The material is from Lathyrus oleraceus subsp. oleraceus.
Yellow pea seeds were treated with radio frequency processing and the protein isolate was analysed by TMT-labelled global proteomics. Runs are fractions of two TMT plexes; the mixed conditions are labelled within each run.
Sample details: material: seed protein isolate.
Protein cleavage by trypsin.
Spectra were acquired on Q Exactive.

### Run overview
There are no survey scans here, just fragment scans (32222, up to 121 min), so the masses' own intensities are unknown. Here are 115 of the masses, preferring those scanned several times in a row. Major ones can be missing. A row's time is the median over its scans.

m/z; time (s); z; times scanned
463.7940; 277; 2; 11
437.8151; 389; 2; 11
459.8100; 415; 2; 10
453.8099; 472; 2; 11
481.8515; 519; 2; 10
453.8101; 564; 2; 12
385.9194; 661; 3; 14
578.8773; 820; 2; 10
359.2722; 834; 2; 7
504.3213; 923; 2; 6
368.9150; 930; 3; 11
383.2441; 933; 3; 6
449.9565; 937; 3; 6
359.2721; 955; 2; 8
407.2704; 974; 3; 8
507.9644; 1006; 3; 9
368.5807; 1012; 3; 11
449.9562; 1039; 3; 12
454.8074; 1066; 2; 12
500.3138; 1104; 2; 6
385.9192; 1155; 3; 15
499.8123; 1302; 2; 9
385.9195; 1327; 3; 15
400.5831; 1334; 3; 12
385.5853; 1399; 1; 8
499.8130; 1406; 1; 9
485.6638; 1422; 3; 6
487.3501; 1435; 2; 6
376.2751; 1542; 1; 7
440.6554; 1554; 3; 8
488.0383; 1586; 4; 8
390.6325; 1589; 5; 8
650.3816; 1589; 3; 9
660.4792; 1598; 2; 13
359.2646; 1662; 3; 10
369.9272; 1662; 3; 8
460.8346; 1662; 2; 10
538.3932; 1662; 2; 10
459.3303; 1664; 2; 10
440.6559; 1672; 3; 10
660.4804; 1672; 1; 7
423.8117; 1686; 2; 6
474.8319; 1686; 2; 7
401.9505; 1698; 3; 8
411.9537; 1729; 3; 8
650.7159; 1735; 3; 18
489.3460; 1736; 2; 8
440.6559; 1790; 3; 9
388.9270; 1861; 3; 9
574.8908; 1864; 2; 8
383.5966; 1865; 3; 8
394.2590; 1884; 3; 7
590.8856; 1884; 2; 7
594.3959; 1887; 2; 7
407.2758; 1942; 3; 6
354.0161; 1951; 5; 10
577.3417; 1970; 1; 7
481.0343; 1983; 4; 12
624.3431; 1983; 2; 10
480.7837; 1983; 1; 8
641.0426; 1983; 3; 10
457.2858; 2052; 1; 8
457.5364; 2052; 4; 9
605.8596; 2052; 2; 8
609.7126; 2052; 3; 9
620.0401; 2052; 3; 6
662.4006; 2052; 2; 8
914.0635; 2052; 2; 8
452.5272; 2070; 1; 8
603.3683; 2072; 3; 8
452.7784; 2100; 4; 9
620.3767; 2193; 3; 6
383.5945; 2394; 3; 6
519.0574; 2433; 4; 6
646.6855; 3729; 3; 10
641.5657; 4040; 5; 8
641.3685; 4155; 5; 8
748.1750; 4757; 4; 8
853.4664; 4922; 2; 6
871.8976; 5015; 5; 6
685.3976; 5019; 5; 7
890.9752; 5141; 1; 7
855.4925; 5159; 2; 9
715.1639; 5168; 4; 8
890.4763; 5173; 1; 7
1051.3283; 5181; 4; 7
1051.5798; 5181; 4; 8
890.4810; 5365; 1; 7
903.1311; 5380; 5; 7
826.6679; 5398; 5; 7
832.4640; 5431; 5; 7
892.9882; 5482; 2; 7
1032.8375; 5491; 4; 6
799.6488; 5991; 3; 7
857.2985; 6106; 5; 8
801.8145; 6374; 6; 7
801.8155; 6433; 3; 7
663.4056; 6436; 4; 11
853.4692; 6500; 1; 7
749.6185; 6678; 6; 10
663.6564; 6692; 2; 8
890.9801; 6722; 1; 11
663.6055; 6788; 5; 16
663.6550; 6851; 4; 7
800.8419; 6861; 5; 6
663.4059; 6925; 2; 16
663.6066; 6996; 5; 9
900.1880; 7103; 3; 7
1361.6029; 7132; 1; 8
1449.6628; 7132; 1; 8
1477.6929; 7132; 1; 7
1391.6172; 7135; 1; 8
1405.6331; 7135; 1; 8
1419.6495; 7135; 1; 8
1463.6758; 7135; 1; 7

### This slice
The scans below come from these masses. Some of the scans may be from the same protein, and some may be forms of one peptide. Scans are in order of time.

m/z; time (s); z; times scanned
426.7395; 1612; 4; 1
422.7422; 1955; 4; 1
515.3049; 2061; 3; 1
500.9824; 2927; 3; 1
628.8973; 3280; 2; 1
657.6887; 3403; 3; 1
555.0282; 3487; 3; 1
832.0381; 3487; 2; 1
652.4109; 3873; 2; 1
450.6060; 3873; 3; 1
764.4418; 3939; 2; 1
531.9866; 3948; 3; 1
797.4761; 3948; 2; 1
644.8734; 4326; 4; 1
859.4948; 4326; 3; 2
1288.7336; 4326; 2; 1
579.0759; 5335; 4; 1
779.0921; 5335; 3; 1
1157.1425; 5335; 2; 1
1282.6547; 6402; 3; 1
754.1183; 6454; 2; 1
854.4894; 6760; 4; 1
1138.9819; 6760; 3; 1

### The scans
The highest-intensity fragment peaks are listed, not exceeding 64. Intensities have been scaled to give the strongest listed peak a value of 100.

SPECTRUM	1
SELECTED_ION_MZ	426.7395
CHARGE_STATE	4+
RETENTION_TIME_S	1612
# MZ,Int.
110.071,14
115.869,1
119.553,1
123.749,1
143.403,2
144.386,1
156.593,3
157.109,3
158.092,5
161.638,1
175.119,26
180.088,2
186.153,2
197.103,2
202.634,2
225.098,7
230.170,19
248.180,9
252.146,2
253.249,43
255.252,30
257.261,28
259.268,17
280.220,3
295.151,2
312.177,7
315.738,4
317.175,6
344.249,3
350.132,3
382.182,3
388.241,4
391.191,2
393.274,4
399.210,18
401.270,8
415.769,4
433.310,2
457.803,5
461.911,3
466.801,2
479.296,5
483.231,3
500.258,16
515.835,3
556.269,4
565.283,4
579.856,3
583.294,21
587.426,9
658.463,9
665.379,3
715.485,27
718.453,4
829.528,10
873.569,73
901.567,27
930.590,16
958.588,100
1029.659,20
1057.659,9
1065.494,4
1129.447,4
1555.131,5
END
Proposed sequence: [TMT6plex]-K[TMT6plex]AGWGVM[Oxidation]TSHR
Est. probability: 0.99
Peak labels: 175.119 -> y1 +R, 312.177 -> y2 +H, 156.593 -> y2(2+), 399.210 -> y3 +S, 500.258 -> y4 +T, 587.426 -> b1 +[TMT6plex]-K[TMT6plex], 658.463 -> b2 +A, 715.485 -> b3 +G, 901.567 -> b4 +W, 958.588 -> b5 +G, 1057.659 -> b6 +V, 157.109 -> y1-18, 158.092 -> y1-17, 295.151 -> y2-17, 382.182 -> y3-17, 483.231 -> y4-17, 583.294 -> y5-64, 873.569 -> a4, 930.590 -> a5, 1029.659 -> a6, 197.103 -> internal-SH-28, 225.098 -> internal-SH, 110.071 -> imm(H), 230.170 -> tag ion

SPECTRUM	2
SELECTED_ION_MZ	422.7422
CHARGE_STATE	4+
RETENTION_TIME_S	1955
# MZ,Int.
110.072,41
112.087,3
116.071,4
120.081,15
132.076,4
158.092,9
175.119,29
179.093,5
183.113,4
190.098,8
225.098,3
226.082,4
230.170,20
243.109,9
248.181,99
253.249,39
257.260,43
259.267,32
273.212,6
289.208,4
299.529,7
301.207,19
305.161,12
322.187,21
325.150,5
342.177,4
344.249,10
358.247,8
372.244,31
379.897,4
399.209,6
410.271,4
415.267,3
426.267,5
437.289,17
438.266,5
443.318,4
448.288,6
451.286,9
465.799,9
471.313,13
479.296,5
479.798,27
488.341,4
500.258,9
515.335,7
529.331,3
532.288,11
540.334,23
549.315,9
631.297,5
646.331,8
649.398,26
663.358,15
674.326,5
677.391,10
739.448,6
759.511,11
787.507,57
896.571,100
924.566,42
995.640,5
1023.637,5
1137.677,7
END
Compared with scan 1, this peptide measures about 15.99 Da lighter. The peaks in common include that scan's y1, y3 and y4.
Proposed sequence: [TMT6plex]-K[TMT6plex]AGWGVMTSHR
Est. probability: 0.90
Peak labels: 175.119 -> y1 +R, 399.209 -> y3 +SH, 500.258 -> y4 +T, 631.297 -> y5 +M, 358.247 -> b3(2+) +[TMT6plex]-K[TMT6plex]AG, 451.286 -> b4(2+) +W, 479.798 -> b5(2+) +G, 529.331 -> b6(2+) +V, 158.092 -> y1-17, 110.072 -> imm(H), 112.087 -> imm(R-17), 230.170 -> tag ion

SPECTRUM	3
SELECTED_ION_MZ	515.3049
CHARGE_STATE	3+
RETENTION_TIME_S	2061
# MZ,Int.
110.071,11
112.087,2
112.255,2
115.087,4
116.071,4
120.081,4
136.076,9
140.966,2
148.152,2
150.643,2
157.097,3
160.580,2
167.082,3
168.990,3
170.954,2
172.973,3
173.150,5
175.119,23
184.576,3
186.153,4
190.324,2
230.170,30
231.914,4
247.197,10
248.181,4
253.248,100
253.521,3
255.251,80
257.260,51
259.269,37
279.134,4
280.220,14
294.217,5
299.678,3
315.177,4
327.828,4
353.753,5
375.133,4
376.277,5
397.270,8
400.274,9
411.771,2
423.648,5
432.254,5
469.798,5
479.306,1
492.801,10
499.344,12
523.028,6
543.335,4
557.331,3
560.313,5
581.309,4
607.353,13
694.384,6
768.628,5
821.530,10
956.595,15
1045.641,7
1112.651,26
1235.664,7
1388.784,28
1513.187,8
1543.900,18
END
Proposed sequence: [TMT6plex]-K[TMT6plex]FSYQTGVR
Est. probability: 0.99
Peak labels: 175.119 -> y1 +R, 432.254 -> y4 +TGV, 560.313 -> y5 +Q, 294.217 -> b1(2+) +[TMT6plex]-K[TMT6plex], 821.530 -> b3 +FS, 492.801 -> b4(2+) +Y, 1112.651 -> b5 +Q, 607.353 -> b6(2+) +T, 1543.900 -> prec, 112.087 -> imm(R-17), 120.081 -> imm(F), 136.076 -> imm(Y), 230.170 -> tag ion

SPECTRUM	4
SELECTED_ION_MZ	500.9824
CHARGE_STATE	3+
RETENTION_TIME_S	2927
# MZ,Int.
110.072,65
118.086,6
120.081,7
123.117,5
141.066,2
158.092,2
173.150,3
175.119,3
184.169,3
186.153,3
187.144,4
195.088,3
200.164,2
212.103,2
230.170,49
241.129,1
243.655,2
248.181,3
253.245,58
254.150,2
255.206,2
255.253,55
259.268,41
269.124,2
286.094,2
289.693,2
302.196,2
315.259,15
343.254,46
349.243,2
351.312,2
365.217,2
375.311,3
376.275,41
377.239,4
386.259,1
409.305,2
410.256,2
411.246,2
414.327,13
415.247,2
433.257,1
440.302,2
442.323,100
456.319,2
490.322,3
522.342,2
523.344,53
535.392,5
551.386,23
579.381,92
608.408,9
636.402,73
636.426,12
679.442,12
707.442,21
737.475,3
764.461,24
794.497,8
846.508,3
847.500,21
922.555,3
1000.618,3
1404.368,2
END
Proposed sequence: [TMT6plex]-LVHGAGTLFK[TMT6plex]
Est. probability: 0.99
Peak labels: 376.275 -> y1 +K[TMT6plex], 523.344 -> y2 +F, 636.426 -> y3 +L, 737.475 -> y4 +T, 794.497 -> y5 +G, 922.555 -> y7 +GA, 343.254 -> b1 +[TMT6plex]-L, 442.323 -> b2 +V, 579.381 -> b3 +H, 636.402 -> b4 +G, 707.442 -> b5 +A, 764.461 -> b6 +G, 433.257 -> b7(2+) +T, 847.500 -> b7-18, 315.259 -> a1, 414.327 -> a2, 551.386 -> a3, 608.408 -> a4, 679.442 -> a5, 195.088 -> internal-HG, 110.072 -> imm(H), 120.081 -> imm(F), 230.170 -> tag ion

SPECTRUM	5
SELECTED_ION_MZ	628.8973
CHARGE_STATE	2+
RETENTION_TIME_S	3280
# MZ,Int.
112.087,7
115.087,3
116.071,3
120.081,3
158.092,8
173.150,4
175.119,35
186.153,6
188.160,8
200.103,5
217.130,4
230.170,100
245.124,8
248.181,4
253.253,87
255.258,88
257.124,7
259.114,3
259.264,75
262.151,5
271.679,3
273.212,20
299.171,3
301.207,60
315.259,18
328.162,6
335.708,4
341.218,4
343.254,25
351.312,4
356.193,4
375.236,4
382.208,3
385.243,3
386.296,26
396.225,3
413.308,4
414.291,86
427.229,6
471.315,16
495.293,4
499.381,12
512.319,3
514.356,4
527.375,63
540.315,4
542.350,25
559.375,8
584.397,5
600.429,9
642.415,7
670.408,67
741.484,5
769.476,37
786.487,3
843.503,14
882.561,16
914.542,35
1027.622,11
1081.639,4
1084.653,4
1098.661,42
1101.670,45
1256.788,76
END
Proposed sequence: [TMT6plex]-LAGAQVLLSR
Est. probability: 0.99
Peak labels: 175.119 -> y1 +R, 262.151 -> y2 +S, 375.236 -> y3 +L, 786.487 -> y7, 843.503 -> y8 +G, 914.542 -> y9 +A, 343.254 -> b1 +[TMT6plex]-L, 414.291 -> b2 +A, 471.315 -> b3 +G, 542.350 -> b4 +A, 670.408 -> b5 +Q, 769.476 -> b6 +V, 882.561 -> b7 +L, 158.092 -> y1-17, 245.124 -> y2-17, 315.259 -> a1, 386.296 -> a2, 514.356 -> a4, 642.415 -> a5, 741.484 -> a6, 1256.788 -> prec, 200.103 -> internal-AGA, 257.124 -> internal-GAQ, 299.171 -> internal-AQV, 328.162 -> internal-AGAQ, 341.218 -> internal-QVL, 356.193 -> internal-GAQV, 112.087 -> imm(R-17), 230.170 -> tag ion

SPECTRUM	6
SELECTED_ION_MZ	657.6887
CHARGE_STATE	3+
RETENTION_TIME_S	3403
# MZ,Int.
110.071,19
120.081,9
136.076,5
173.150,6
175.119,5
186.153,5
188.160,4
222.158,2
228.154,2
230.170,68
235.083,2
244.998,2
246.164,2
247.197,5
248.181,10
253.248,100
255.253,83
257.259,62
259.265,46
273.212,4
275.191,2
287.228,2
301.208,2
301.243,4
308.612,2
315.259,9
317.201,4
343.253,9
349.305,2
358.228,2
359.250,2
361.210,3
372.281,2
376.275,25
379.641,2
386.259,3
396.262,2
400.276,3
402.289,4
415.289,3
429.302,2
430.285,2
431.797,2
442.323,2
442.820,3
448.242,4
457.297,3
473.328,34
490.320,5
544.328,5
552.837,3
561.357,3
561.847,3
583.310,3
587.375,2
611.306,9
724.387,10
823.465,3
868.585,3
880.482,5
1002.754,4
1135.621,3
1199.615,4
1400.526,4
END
Proposed sequence: [TMT6plex]-MSYIVGFGNHYPK[TMT6plex]
Est. probability: 0.99
Peak labels: 376.275 -> y1 +K[TMT6plex], 473.328 -> y2 +P, 361.210 -> b1 +[TMT6plex]-M, 448.242 -> b2 +S, 611.306 -> b3 +Y, 724.387 -> b4 +I, 823.465 -> b5 +V, 880.482 -> b6 +G, 359.250 -> y1-17, 583.310 -> a3, 110.071 -> imm(H), 120.081 -> imm(F), 136.076 -> imm(Y), 230.170 -> tag ion

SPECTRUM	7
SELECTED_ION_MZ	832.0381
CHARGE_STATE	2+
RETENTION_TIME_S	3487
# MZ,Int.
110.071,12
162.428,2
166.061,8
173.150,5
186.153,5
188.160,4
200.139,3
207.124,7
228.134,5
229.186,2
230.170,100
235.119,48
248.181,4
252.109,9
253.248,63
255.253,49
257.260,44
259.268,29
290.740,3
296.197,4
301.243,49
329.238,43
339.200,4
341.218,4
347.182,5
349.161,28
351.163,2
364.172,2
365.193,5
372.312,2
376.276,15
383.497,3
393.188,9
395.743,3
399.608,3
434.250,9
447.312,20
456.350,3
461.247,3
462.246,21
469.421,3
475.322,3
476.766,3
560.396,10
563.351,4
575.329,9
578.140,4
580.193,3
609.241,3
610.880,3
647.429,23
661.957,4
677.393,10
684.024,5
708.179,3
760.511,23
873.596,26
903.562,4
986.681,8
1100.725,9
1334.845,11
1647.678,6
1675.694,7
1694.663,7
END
Proposed sequence: [TMT6plex]-VPHNIIISLAK[TMT6plex]
Est. probability: 0.99
Peak labels: 376.276 -> y1 +K[TMT6plex], 447.312 -> y2 +A, 560.396 -> y3 +L, 647.429 -> y4 +S, 760.511 -> y5 +I, 873.596 -> y6 +I, 986.681 -> y7 +I, 1100.725 -> y8 +N, 1334.845 -> y10 +PH, 329.238 -> b1 +[TMT6plex]-V, 563.351 -> b3 +PH, 677.393 -> b4 +N, 395.743 -> b5(2+) +I, 903.562 -> b6 +I, 610.880 -> y9-17(2+), 301.243 -> a1, 341.218 -> internal-NII, 349.161 -> internal-PHN, 365.193 -> internal-HNI, 462.246 -> internal-PHNI, 575.329 -> internal-PHNII, 110.071 -> imm(H), 230.170 -> tag ion

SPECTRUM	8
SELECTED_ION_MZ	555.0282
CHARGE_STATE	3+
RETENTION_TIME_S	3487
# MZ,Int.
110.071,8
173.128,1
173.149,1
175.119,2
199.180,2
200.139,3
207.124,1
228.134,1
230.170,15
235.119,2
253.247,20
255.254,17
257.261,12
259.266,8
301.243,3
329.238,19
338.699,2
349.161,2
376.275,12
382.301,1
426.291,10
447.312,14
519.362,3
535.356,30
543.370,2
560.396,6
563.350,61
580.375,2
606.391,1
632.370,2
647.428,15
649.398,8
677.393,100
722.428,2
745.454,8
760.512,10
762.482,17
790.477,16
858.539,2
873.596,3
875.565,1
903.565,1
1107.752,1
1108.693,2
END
Same neutral mass as scan 7, in a different charge state and at about the same time. Shared peaks include scan 7's b4, b6, y1, y2, y3, y4, y5 and y6.
Proposed sequence: [TMT6plex]-VPHNIIISLAK[TMT6plex]
Est. probability: 0.99
Peak labels: 376.275 -> y1 +K[TMT6plex], 447.312 -> y2 +A, 560.396 -> y3 +L, 647.428 -> y4 +S, 760.512 -> y5 +I, 873.596 -> y6 +I, 329.238 -> b1 +[TMT6plex]-V, 426.291 -> b2 +P, 563.350 -> b3 +H, 677.393 -> b4 +N, 790.477 -> b5 +I, 903.565 -> b6 +I, 543.370 -> y3-17, 301.243 -> a1, 535.356 -> a3, 649.398 -> a4, 762.482 -> a5, 875.565 -> a6, 200.139 -> internal-NI-28, 207.124 -> internal-PH-28, 228.134 -> internal-NI, 235.119 -> internal-PH, 349.161 -> internal-PHN, 110.071 -> imm(H), 230.170 -> tag ion

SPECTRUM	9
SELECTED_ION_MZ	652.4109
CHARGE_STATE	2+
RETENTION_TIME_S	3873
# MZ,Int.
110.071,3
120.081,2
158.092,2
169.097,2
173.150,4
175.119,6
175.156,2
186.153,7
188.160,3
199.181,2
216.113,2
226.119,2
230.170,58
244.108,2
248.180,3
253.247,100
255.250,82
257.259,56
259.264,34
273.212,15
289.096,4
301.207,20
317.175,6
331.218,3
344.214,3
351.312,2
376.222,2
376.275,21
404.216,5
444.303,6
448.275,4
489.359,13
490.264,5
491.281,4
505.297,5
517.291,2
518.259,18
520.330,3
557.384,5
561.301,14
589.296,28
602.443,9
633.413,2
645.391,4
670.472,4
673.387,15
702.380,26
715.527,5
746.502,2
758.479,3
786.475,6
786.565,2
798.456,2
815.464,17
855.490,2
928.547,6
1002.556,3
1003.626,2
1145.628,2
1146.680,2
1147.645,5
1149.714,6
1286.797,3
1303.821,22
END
Proposed sequence: [+229.1629]-ACNALLLK[+229.1629]
Est. probability: 0.90
Peak labels: 376.275 -> y1 +K[+229.1629], 489.359 -> y2 +L, 602.443 -> y3 +L, 715.527 -> y4 +L, 786.565 -> y5 +A, 1003.626 -> y7 +CN, 301.207 -> b1 +[+229.1629]-A, 404.216 -> b2 +C, 518.259 -> b3 +N, 589.296 -> b4 +A, 702.380 -> b5 +L, 815.464 -> b6 +L, 928.547 -> b7 +L, 273.212 -> a1, 376.222 -> a2, 490.264 -> a3, 561.301 -> a4, 1303.821 -> prec, 289.096 -> internal-CNA, 230.170 -> tag ion

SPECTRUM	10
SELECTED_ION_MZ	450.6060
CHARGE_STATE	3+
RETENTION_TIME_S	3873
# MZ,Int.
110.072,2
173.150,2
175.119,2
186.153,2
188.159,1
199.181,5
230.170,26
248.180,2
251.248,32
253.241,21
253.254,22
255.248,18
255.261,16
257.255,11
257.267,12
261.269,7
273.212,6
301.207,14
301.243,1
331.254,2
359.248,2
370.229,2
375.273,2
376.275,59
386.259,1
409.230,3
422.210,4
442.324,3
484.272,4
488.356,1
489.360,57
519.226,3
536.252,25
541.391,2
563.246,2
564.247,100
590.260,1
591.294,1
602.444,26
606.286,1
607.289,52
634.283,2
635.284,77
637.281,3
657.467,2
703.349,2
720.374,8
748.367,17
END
Compared with scan 9, this peptide measures about 45.99 Da heavier. Shared peaks include scan 9's b1, y1, y2 and y3. Shifted by that mass: scan 9's b3 to 564.247, b4 to 635.284, b5 to 748.367.
Proposed sequence: [+229.1629]-AC[+45.9877]NALLLK[+229.1629]
Est. probability: 0.90
Peak labels: 376.275 -> y1 +K[+229.1629], 489.360 -> y2 +L, 602.444 -> y3 +L, 301.207 -> b1 +[+229.1629]-A, 564.247 -> b3 +C[+45.9877]N, 635.284 -> b4 +A, 748.367 -> b5 +L, 359.248 -> y1-17, 273.212 -> a1, 422.210 -> a2, 536.252 -> a3, 607.289 -> a4, 720.374 -> a5, 230.170 -> tag ion

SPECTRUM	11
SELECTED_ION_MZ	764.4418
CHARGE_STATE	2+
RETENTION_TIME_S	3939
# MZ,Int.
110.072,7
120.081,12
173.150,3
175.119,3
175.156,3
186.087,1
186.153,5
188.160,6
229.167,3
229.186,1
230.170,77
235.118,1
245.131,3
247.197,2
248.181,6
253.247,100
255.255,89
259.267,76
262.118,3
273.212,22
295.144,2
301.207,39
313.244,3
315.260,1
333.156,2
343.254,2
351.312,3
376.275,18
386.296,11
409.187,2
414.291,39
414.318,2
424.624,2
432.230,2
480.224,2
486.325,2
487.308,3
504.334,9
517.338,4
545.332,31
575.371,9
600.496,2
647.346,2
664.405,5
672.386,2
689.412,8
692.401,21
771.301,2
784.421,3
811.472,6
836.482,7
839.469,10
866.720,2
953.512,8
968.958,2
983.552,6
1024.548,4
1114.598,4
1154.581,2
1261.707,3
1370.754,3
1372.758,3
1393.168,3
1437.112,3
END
Proposed sequence: [TMT6plex]-ALMFFNAQK[TMT6plex]
Est. probability: 0.99
Peak labels: 376.275 -> y1 +K[TMT6plex], 504.334 -> y2 +Q, 575.371 -> y3 +A, 689.412 -> y4 +N, 836.482 -> y5 +F, 983.552 -> y6 +F, 1114.598 -> y7 +M, 301.207 -> b1 +[TMT6plex]-A, 414.291 -> b2 +L, 545.332 -> b3 +M, 692.401 -> b4 +F, 839.469 -> b5 +F, 953.512 -> b6 +N, 1024.548 -> b7 +A, 486.325 -> y2-18, 487.308 -> y2-17, 672.386 -> y4-17, 273.212 -> a1, 386.296 -> a2, 517.338 -> a3, 664.405 -> a4, 811.472 -> a5, 333.156 -> internal-FNA, 409.187 -> internal-FFN, 480.224 -> internal-FFNA, 120.081 -> imm(F), 230.170 -> tag ion

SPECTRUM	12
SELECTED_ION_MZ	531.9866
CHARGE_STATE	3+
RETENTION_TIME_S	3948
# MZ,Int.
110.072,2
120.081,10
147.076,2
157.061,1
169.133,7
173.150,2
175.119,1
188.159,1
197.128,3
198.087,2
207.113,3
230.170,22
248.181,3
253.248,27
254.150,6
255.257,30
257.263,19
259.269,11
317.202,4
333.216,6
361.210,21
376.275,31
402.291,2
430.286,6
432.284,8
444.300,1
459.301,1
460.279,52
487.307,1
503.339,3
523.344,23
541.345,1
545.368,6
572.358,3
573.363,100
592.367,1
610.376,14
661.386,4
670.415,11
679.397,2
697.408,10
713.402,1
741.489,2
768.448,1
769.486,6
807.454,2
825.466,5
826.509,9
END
Proposed sequence: [TMT6plex]-MVLPVGASSFK[TMT6plex]
Est. probability: 0.99
Peak labels: 376.275 -> y1 +K[TMT6plex], 523.344 -> y2 +F, 610.376 -> y3 +S, 697.408 -> y4 +S, 768.448 -> y5 +A, 825.466 -> y6 +G, 361.210 -> b1 +[TMT6plex]-M, 460.279 -> b2 +V, 573.363 -> b3 +L, 670.415 -> b4 +P, 769.486 -> b5 +V, 826.509 -> b6 +G, 592.367 -> y3-18, 679.397 -> y4-18, 807.454 -> y6-18, 333.216 -> a1, 432.284 -> a2, 545.368 -> a3, 741.489 -> a5, 169.133 -> internal-PV-28, 197.128 -> internal-PV, 254.150 -> internal-PVG, 120.081 -> imm(F), 230.170 -> tag ion

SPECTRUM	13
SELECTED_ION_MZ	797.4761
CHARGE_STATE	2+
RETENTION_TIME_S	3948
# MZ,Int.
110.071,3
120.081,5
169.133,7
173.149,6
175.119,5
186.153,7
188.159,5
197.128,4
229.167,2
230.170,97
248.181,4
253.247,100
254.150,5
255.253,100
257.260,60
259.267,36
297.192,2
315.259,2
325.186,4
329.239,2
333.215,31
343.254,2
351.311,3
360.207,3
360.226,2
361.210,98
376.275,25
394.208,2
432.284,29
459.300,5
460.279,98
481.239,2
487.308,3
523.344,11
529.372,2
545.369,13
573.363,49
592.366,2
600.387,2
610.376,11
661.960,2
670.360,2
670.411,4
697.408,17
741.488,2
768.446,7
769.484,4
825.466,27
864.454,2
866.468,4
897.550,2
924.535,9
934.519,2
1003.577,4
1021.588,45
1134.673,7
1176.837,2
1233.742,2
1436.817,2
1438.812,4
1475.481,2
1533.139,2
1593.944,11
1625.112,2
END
The same neutral mass as scan 12, in a different charge state and at about the same time. Recurring here: scan 12's b4, b5, y1, y2, y3, y4, y5 and y6.
Proposed sequence: [TMT6plex]-MVLPVGASSFK[TMT6plex]
Est. probability: 0.99
Peak labels: 376.275 -> y1 +K[TMT6plex], 523.344 -> y2 +F, 610.376 -> y3 +S, 697.408 -> y4 +S, 768.446 -> y5 +A, 825.466 -> y6 +G, 924.535 -> y7 +V, 1021.588 -> y8 +P, 1134.673 -> y9 +L, 1233.742 -> y10 +V, 361.210 -> b1 +[TMT6plex]-M, 460.279 -> b2 +V, 573.363 -> b3 +L, 670.411 -> b4 +P, 769.484 -> b5 +V, 897.550 -> b7 +GA, 592.366 -> y3-18, 1003.577 -> y8-18, 333.215 -> a1, 432.284 -> a2, 545.369 -> a3, 741.488 -> a5, 1593.944 -> prec, 169.133 -> internal-PV-28, 197.128 -> internal-PV, 254.150 -> internal-PVG, 325.186 -> internal-PVGA, 120.081 -> imm(F), 230.170 -> tag ion

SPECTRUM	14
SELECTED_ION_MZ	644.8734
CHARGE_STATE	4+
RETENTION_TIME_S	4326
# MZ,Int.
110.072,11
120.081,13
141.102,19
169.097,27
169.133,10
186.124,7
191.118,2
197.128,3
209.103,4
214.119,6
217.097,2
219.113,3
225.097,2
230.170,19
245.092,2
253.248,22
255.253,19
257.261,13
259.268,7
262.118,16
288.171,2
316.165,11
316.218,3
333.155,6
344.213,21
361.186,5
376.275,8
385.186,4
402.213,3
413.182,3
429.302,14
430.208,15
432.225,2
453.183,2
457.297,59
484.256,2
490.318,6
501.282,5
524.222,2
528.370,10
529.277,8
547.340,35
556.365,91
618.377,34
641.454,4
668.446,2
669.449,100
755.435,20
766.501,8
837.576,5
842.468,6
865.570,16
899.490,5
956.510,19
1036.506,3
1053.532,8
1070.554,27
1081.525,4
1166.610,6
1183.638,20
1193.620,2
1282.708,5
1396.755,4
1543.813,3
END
Proposed sequence: [TMT6plex]-NLVLPVPAFNVINGGSHAGNK[TMT6plex]
Est. probability: 0.99
Peak labels: 376.275 -> y1 +K[TMT6plex], 490.318 -> y2 +N, 547.340 -> y3 +G, 618.377 -> y4 +A, 755.435 -> y5 +H, 842.468 -> y6 +S, 899.490 -> y7 +G, 956.510 -> y8 +G, 1070.554 -> y9 +N, 1183.638 -> y10 +I, 1282.708 -> y11 +V, 1396.755 -> y12 +N, 1543.813 -> y13 +F, 344.213 -> b1 +[TMT6plex]-N, 457.297 -> b2 +L, 556.365 -> b3 +V, 669.449 -> b4 +L, 766.501 -> b5 +P, 865.570 -> b6 +V, 1053.532 -> y9-17, 1166.610 -> y10-17, 316.218 -> a1, 429.302 -> a2, 528.370 -> a3, 641.454 -> a4, 837.576 -> a6, 141.102 -> internal-PA-28, 169.097 -> internal-PA, 169.133 -> internal-PV-28, 186.124 -> internal-NV-28, 191.118 -> internal-AF-28, 197.128 -> internal-PV, 209.103 -> internal-HA, 214.119 -> internal-NV, 219.113 -> internal-AF, 225.097 -> internal-SH, 262.118 -> internal-FN, 316.165 -> internal-PAF, 333.155 -> internal-AFN, 361.186 -> internal-FNV, 430.208 -> internal-PAFN, 432.225 -> internal-AFNV, 529.277 -> internal-PAFNV, 110.072 -> imm(H), 120.081 -> imm(F), 230.170 -> tag ion

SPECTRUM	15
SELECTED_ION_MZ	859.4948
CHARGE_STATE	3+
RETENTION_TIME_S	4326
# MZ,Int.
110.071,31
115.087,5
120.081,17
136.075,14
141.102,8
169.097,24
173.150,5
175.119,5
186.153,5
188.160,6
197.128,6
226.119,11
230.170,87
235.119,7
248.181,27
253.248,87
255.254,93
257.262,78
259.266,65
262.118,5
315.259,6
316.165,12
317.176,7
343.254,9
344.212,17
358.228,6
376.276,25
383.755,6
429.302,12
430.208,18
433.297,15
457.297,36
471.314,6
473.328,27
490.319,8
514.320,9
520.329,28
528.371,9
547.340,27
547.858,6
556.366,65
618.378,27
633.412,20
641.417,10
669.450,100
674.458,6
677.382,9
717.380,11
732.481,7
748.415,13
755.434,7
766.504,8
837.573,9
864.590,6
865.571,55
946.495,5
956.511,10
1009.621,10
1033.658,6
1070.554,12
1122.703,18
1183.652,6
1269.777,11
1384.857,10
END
Same neutral mass as scan 14, in a different charge state and at about the same time. The peaks in common include that scan's b6, y1, y2, y3, y4, y5, y8 and y9.
Proposed sequence: [TMT6plex]-NLVLPVPAFNVINGGSHAGNK[TMT6plex]
Est. probability: 0.99
Peak labels: 376.276 -> y1 +K[TMT6plex], 490.319 -> y2 +N, 547.340 -> y3 +G, 618.378 -> y4 +A, 755.434 -> y5 +H, 956.511 -> y8 +GGS, 1070.554 -> y9 +N, 344.212 -> b1 +[TMT6plex]-N, 457.297 -> b2 +L, 556.366 -> b3 +V, 669.450 -> b4 +L, 766.504 -> b5 +P, 865.571 -> b6 +V, 1033.658 -> b8 +PA, 429.302 -> a2, 528.371 -> a3, 837.573 -> a6, 316.165 -> internal-PAF, 430.208 -> internal-PAFN, 110.071 -> imm(H), 120.081 -> imm(F), 230.170 -> tag ion

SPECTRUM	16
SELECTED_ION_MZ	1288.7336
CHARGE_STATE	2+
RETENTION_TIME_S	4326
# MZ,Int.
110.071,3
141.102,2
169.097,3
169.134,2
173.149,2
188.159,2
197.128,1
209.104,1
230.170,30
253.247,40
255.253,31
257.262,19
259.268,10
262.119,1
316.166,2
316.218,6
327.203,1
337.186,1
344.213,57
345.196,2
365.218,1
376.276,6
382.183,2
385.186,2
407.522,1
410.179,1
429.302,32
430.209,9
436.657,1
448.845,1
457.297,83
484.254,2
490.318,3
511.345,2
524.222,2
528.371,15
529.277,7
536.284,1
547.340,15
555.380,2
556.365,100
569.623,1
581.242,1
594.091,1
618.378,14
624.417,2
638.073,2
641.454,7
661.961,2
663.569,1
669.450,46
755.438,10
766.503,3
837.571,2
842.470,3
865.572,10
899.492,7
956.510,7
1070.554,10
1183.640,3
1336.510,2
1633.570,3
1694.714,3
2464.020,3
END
The same neutral mass as scan 15, in a different charge state and at about the same time. The peaks in common include that scan's b6, y1, y2, y3, y4, y5, y8 and y9.
Proposed sequence: [TMT6plex]-NLVLPVPAFNVINGGSHAGNK[TMT6plex]
Est. probability: 0.99
Peak labels: 376.276 -> y1 +K[TMT6plex], 490.318 -> y2 +N, 547.340 -> y3 +G, 618.378 -> y4 +A, 755.438 -> y5 +H, 842.470 -> y6 +S, 899.492 -> y7 +G, 956.510 -> y8 +G, 1070.554 -> y9 +N, 1183.640 -> y10 +I, 344.213 -> b1 +[TMT6plex]-N, 457.297 -> b2 +L, 556.365 -> b3 +V, 669.450 -> b4 +L, 766.503 -> b5 +P, 865.572 -> b6 +V, 316.218 -> a1, 429.302 -> a2, 528.371 -> a3, 641.454 -> a4, 837.571 -> a6, 141.102 -> internal-PA-28, 169.097 -> internal-PA, 169.134 -> internal-PV-28, 197.128 -> internal-PV, 209.104 -> internal-HA, 262.119 -> internal-FN, 316.166 -> internal-PAF, 327.203 -> internal-NVI, 365.218 -> internal-PVPA, 430.209 -> internal-PAFN, 529.277 -> internal-PAFNV, 110.071 -> imm(H), 230.170 -> tag ion

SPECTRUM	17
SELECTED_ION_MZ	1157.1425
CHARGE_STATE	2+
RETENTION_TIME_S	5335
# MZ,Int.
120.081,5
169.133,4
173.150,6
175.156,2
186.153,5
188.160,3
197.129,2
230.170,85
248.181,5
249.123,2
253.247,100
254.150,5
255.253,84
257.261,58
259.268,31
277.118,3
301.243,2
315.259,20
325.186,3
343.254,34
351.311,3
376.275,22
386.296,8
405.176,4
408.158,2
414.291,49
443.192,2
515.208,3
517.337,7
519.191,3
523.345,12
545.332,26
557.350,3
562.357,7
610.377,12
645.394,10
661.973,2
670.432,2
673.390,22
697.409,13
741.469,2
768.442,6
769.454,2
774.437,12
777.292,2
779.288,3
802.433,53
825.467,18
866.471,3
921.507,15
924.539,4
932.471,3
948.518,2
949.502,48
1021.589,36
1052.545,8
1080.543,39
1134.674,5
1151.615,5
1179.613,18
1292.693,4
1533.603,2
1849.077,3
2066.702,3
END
Against scan 12, this peptide measures about 719.33 Da heavier. The peaks in common include scan 12's y1, y2, y3, y4, y5 and y6. Shifted by that mass: that scan's b1 to 1080.543 (b7 here), b2 to 1179.613 (b8 here), b3 to 1292.693 (b9 here).
Proposed sequence: [TMT6plex]-LAMQEFMVLPVGASSFK[TMT6plex]
Est. probability: 0.99
Peak labels: 376.275 -> y1 +K[TMT6plex], 523.345 -> y2 +F, 610.377 -> y3 +S, 697.409 -> y4 +S, 768.442 -> y5 +A, 825.467 -> y6 +G, 924.539 -> y7 +V, 1021.589 -> y8 +P, 1134.674 -> y9 +L, 343.254 -> b1 +[TMT6plex]-L, 414.291 -> b2 +A, 545.332 -> b3 +M, 673.390 -> b4 +Q, 802.433 -> b5 +E, 949.502 -> b6 +F, 1080.543 -> b7 +M, 1179.613 -> b8 +V, 1292.693 -> b9 +L, 932.471 -> b6-17, 315.259 -> a1, 386.296 -> a2, 517.337 -> a3, 645.394 -> a4, 774.437 -> a5, 921.507 -> a6, 1052.545 -> a7, 1151.615 -> a8, 169.133 -> internal-PV-28, 197.129 -> internal-PV, 249.123 -> internal-EF-28, 254.150 -> internal-PVG, 277.118 -> internal-EF, 325.186 -> internal-PVGA, 405.176 -> internal-QEF, 408.158 -> internal-EFM, 120.081 -> imm(F), 230.170 -> tag ion

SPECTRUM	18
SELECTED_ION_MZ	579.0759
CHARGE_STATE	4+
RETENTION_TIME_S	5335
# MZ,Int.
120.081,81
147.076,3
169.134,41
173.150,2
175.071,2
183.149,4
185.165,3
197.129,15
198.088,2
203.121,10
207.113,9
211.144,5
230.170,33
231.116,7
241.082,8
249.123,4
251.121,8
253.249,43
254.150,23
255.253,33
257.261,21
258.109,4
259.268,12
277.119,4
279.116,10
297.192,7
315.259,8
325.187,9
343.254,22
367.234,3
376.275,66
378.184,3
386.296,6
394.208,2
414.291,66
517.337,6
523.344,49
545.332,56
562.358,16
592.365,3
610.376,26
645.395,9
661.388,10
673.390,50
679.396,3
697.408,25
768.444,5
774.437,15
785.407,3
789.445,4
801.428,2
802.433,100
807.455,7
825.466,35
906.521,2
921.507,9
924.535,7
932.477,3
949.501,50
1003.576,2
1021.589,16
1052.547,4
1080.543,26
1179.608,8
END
The same neutral mass as scan 17, in a different charge state and at about the same time. Recurring here: that scan's y1, y2, y3, y4, y5, y6, y7 and y8.
Proposed sequence: [TMT6plex]-LAMQEFMVLPVGASSFK[TMT6plex]
Est. probability: 0.99
Peak labels: 376.275 -> y1 +K[TMT6plex], 523.344 -> y2 +F, 610.376 -> y3 +S, 697.408 -> y4 +S, 768.444 -> y5 +A, 825.466 -> y6 +G, 924.535 -> y7 +V, 1021.589 -> y8 +P, 343.254 -> b1 +[TMT6plex]-L, 414.291 -> b2 +A, 545.332 -> b3 +M, 673.390 -> b4 +Q, 802.433 -> b5 +E, 949.501 -> b6 +F, 1080.543 -> b7 +M, 1179.608 -> b8 +V, 592.365 -> y3-18, 679.396 -> y4-18, 807.455 -> y6-18, 906.521 -> y7-18, 1003.576 -> y8-18, 785.407 -> b5-17, 932.477 -> b6-17, 315.259 -> a1, 386.296 -> a2, 517.337 -> a3, 645.395 -> a4, 774.437 -> a5, 921.507 -> a6, 1052.547 -> a7, 147.076 -> internal-SS-28, 169.134 -> internal-PV-28, 175.071 -> internal-SS, 183.149 -> internal-LP-28, 197.129 -> internal-PV, 203.121 -> internal-MV-28, 211.144 -> internal-LP, 231.116 -> internal-MV, 249.123 -> internal-EF-28, 251.121 -> internal-FM-28, 254.150 -> internal-PVG, 258.109 -> internal-QE, 277.119 -> internal-EF, 279.116 -> internal-FM, 325.187 -> internal-PVGA, 367.234 -> internal-LPVG, 378.184 -> internal-FMV, 120.081 -> imm(F), 230.170 -> tag ion

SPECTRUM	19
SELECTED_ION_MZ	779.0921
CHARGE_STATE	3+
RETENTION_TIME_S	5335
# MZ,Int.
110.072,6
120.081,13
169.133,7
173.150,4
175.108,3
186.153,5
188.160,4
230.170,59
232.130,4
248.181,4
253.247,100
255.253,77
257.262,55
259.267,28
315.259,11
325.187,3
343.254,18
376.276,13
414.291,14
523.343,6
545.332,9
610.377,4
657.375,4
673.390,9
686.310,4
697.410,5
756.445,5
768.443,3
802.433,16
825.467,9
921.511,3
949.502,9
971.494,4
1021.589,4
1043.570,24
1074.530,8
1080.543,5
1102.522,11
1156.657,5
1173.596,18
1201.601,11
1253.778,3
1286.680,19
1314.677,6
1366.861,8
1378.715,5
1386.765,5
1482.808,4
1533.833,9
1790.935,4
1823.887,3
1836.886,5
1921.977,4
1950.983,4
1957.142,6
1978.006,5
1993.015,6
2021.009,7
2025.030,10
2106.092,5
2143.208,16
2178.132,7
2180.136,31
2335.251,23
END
Proposed sequence: unknown

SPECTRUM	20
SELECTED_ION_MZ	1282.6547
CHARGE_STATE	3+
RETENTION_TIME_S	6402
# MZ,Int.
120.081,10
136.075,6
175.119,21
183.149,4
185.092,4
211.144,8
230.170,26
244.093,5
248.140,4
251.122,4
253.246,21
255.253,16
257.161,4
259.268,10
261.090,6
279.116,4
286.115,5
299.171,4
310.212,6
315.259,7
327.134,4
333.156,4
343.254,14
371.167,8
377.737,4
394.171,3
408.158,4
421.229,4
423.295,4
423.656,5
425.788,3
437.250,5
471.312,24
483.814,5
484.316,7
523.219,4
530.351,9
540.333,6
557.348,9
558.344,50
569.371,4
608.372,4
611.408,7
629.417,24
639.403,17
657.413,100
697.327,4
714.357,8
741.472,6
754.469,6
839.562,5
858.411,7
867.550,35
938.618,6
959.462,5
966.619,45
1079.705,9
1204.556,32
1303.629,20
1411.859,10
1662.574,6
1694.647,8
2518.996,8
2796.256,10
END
Proposed sequence: [TMT6plex]-IQSVPLVIGQFMEMVDQNNGIVGSTTGSNYYVR
Est. probability: 0.99
Peak labels: 175.119 -> y1 +R, 437.250 -> y3 +YV, 714.357 -> y5 +NY, 858.411 -> y7 +GS, 959.462 -> y8 +T, 1204.556 -> y11 +GST, 1303.629 -> y12 +V, 343.254 -> b1 +[TMT6plex]-I, 471.312 -> b2 +Q, 558.344 -> b3 +S, 657.413 -> b4 +V, 754.469 -> b5 +P, 867.550 -> b6 +L, 966.619 -> b7 +V, 1079.705 -> b8 +I, 1411.859 -> b11 +GQF, 257.161 -> y2-17, 697.327 -> y5-17, 540.333 -> b3-18, 639.403 -> b4-18, 315.259 -> a1, 530.351 -> a3, 629.417 -> a4, 938.618 -> a7, 183.149 -> internal-PL-28, 211.144 -> internal-PL, 244.093 -> internal-DQ, 251.122 -> internal-FM-28, 261.090 -> internal-ME, 279.116 -> internal-FM, 286.115 -> internal-NNG, 299.171 -> internal-IGQ, 310.212 -> internal-VPL, 327.134 -> internal-YY, 333.156 -> internal-GQF, 408.158 -> internal-FME, 423.295 -> internal-PLVI, 120.081 -> imm(F), 136.075 -> imm(Y), 230.170 -> tag ion

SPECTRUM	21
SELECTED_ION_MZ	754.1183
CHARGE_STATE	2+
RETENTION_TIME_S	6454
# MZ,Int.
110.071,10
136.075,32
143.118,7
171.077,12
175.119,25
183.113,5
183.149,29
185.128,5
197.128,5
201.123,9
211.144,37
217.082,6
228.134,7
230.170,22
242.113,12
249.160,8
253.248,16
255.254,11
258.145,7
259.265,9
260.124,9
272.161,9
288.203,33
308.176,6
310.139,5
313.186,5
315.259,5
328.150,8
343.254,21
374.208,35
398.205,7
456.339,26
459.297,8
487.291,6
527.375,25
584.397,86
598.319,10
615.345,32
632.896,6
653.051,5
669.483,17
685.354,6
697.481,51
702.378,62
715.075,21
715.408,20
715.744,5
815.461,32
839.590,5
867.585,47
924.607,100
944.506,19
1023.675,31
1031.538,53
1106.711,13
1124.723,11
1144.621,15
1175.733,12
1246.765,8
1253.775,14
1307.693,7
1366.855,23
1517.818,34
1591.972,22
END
Proposed sequence: unassigned
Some peaks fit a peptide that may have been co-isolated: [TMT6plex]-LLAGIGIGVTSAIVPLYISEISPTEIR (4+), giving 175.119 -> y1, 288.203 -> y2, 456.339 -> b2, 527.375 -> b3, 584.397 -> b4, 615.345 -> y5, 697.481 -> b5, 702.378 -> y6, 815.461 -> y7, 867.585 -> b7, 924.607 -> b8, 944.506 -> y8, 1023.675 -> b9, 1031.538 -> y9, 1124.723 -> b10, 1144.621 -> y10, 1517.818 -> y13

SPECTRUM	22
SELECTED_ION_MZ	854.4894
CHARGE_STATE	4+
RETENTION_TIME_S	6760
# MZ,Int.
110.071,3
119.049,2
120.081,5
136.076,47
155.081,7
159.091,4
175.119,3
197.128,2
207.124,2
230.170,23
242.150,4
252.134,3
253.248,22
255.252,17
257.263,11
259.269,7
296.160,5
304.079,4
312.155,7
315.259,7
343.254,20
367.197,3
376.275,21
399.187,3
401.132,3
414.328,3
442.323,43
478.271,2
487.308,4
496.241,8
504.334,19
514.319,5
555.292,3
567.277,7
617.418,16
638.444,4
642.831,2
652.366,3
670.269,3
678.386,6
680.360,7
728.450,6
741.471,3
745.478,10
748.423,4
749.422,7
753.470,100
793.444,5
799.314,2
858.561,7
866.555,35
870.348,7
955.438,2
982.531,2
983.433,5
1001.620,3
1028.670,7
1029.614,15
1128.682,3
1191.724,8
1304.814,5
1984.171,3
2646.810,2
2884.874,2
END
Proposed sequence: [+229.1629]-IVPVDIYVPGC[+45.9877]PPTAEALLYGLLQLQK[+229.1629]
Est. probability: 0.90
Peak labels: 376.275 -> y1 +K[+229.1629], 504.334 -> y2 +Q, 617.418 -> y3 +L, 745.478 -> y4 +Q, 858.561 -> y5 +L, 1028.670 -> y7 +GL, 1191.724 -> y8 +Y, 1304.814 -> y9 +L, 1984.171 -> y16, 343.254 -> b1 +[+229.1629]-I, 442.323 -> b2 +V, 638.444 -> b4 +PV, 753.470 -> b5 +D, 866.555 -> b6 +I, 1029.614 -> b7 +Y, 1128.682 -> b8 +V, 487.308 -> y2-17, 728.450 -> y4-17, 315.259 -> a1, 414.328 -> a2, 1001.620 -> a7, 155.081 -> internal-PG, 197.128 -> internal-VP, 242.150 -> internal-LQ, 296.160 -> internal-PPT, 304.079 -> internal-PGC[+45.9877], 312.155 -> internal-PVD, 367.197 -> internal-PPTA, 399.187 -> internal-PTAE, 401.132 -> internal-PGC[+45.9877]P, 496.241 -> internal-PPTAE, 567.277 -> internal-PPTAEA, 136.076 -> imm(Y), 230.170 -> tag ion

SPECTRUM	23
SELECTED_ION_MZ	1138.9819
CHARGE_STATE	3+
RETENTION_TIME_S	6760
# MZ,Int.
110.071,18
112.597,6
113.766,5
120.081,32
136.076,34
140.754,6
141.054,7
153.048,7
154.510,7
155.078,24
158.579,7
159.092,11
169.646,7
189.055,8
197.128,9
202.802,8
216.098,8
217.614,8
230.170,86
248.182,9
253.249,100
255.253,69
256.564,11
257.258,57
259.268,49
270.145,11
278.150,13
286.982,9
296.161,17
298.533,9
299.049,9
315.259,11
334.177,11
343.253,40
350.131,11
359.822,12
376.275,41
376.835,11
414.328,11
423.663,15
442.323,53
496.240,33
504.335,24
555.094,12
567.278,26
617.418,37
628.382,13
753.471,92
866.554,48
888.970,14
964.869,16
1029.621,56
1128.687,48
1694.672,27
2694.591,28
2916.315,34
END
Same neutral mass as scan 22, in a different charge state and at about the same time. The peaks in common include that scan's b2, b5, b6, b7, b8, y1, y2 and y3.
Proposed sequence: [+229.1629]-IVPVDIYVPGC[+45.9877]PPTAEALLYGLLQLQK[+229.1629]
Est. probability: 0.90
Peak labels: 376.275 -> y1 +K[+229.1629], 504.335 -> y2 +Q, 617.418 -> y3 +L, 343.253 -> b1 +[+229.1629]-I, 442.323 -> b2 +V, 753.471 -> b5 +PVD, 866.554 -> b6 +I, 1029.621 -> b7 +Y, 1128.687 -> b8 +V, 315.259 -> a1, 414.328 -> a2, 270.145 -> internal-PTA, 278.150 -> internal-PPT-18, 296.161 -> internal-PPT, 334.177 -> internal-LYG, 496.240 -> internal-PPTAE, 567.278 -> internal-PPTAEA, 136.076 -> imm(Y), 230.170 -> tag ion

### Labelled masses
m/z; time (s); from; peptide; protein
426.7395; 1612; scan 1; [TMT6plex]-K[TMT6plex]AGWGVM[Oxidation]TSHR; phosphopyruvate hydratase (A0A9D4XT24)
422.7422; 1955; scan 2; [TMT6plex]-K[TMT6plex]AGWGVMTSHR; phosphopyruvate hydratase (A0A9D4XT24)
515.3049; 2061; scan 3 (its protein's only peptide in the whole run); [TMT6plex]-K[TMT6plex]FSYQTGVR; RNA helicase (A0A9D4WP50) (rests on one peptide)
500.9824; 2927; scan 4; [TMT6plex]-LVHGAGTLFK[TMT6plex]; Endoglucanase (A0A9D5GZR1)
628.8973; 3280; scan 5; [TMT6plex]-LAGAQVLLSR; Endoglucanase (A0A9D5GZR1)
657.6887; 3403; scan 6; [TMT6plex]-MSYIVGFGNHYPK[TMT6plex]; Endoglucanase (A0A9D5GZR1)
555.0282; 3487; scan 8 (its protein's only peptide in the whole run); [TMT6plex]-VPHNIIISLAK[TMT6plex]; Water stress and hypersensitive response domain-containing protein (A0A9D4XVY5) (rests on one peptide)
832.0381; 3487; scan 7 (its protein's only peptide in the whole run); [TMT6plex]-VPHNIIISLAK[TMT6plex]; Water stress and hypersensitive response domain-containing protein (A0A9D4XVY5) (rests on one peptide)
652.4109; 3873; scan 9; [+229.1629]-ACNALLLK[+229.1629]; phosphopyruvate hydratase (A0A9D4XT24)
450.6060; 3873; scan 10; [+229.1629]-AC[+45.9877]NALLLK[+229.1629]; phosphopyruvate hydratase (A0A9D4XT24)
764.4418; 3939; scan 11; [TMT6plex]-ALMFFNAQK[TMT6plex]; Endoglucanase (A0A9D5GZR1)
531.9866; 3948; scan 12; [TMT6plex]-MVLPVGASSFK[TMT6plex]; phosphopyruvate hydratase (A0A9D4XT24)
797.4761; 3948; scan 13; [TMT6plex]-MVLPVGASSFK[TMT6plex]; phosphopyruvate hydratase (A0A9D4XT24)
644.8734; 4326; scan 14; [TMT6plex]-NLVLPVPAFNVINGGSHAGNK[TMT6plex]; phosphopyruvate hydratase (A0A9D4XT24)
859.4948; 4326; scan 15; [TMT6plex]-NLVLPVPAFNVINGGSHAGNK[TMT6plex]; phosphopyruvate hydratase (A0A9D4XT24)
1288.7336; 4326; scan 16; [TMT6plex]-NLVLPVPAFNVINGGSHAGNK[TMT6plex]; phosphopyruvate hydratase (A0A9D4XT24)
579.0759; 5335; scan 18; [TMT6plex]-LAMQEFMVLPVGASSFK[TMT6plex]; phosphopyruvate hydratase (A0A9D4XT24)
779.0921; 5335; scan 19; unknown; -
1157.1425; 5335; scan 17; [TMT6plex]-LAMQEFMVLPVGASSFK[TMT6plex]; phosphopyruvate hydratase (A0A9D4XT24)
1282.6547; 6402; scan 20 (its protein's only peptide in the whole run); [TMT6plex]-IQSVPLVIGQFMEMVDQNNGIVGSTTGSNYYVR; 26S proteasome regulatory subunit 6B homolog (A0A9D4WV34) (rests on one peptide)
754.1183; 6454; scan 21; unknown; -
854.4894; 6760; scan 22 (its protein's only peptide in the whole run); [+229.1629]-IVPVDIYVPGC[+45.9877]PPTAEALLYGLLQLQK[+229.1629]; NADH:ubiquinone oxidoreductase-like 20kDa subunit domain-containing protein (A0A9D4WLS1) (rests on one peptide)
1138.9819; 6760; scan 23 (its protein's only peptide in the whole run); [+229.1629]-IVPVDIYVPGC[+45.9877]PPTAEALLYGLLQLQK[+229.1629]; NADH:ubiquinone oxidoreductase-like 20kDa subunit domain-containing protein (A0A9D4WLS1) (rests on one peptide)

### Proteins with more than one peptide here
- Scans 1, 2, 9, 10, 12, 13, 14, 15, 16, 17 and 18: 5 peptides of phosphopyruvate hydratase (KIW84_031434, A0A9D4XT24). These scans cover residues 147-184, 345-352 and 371-381 of its 444 residues.
- Scans 4, 5, 6 and 11: 4 peptides of Endoglucanase (KIW84_014684, A0A9D5GZR1). These scans cover residues 117-125, 295-304, 380-389 and 499-511 of its 620 residues.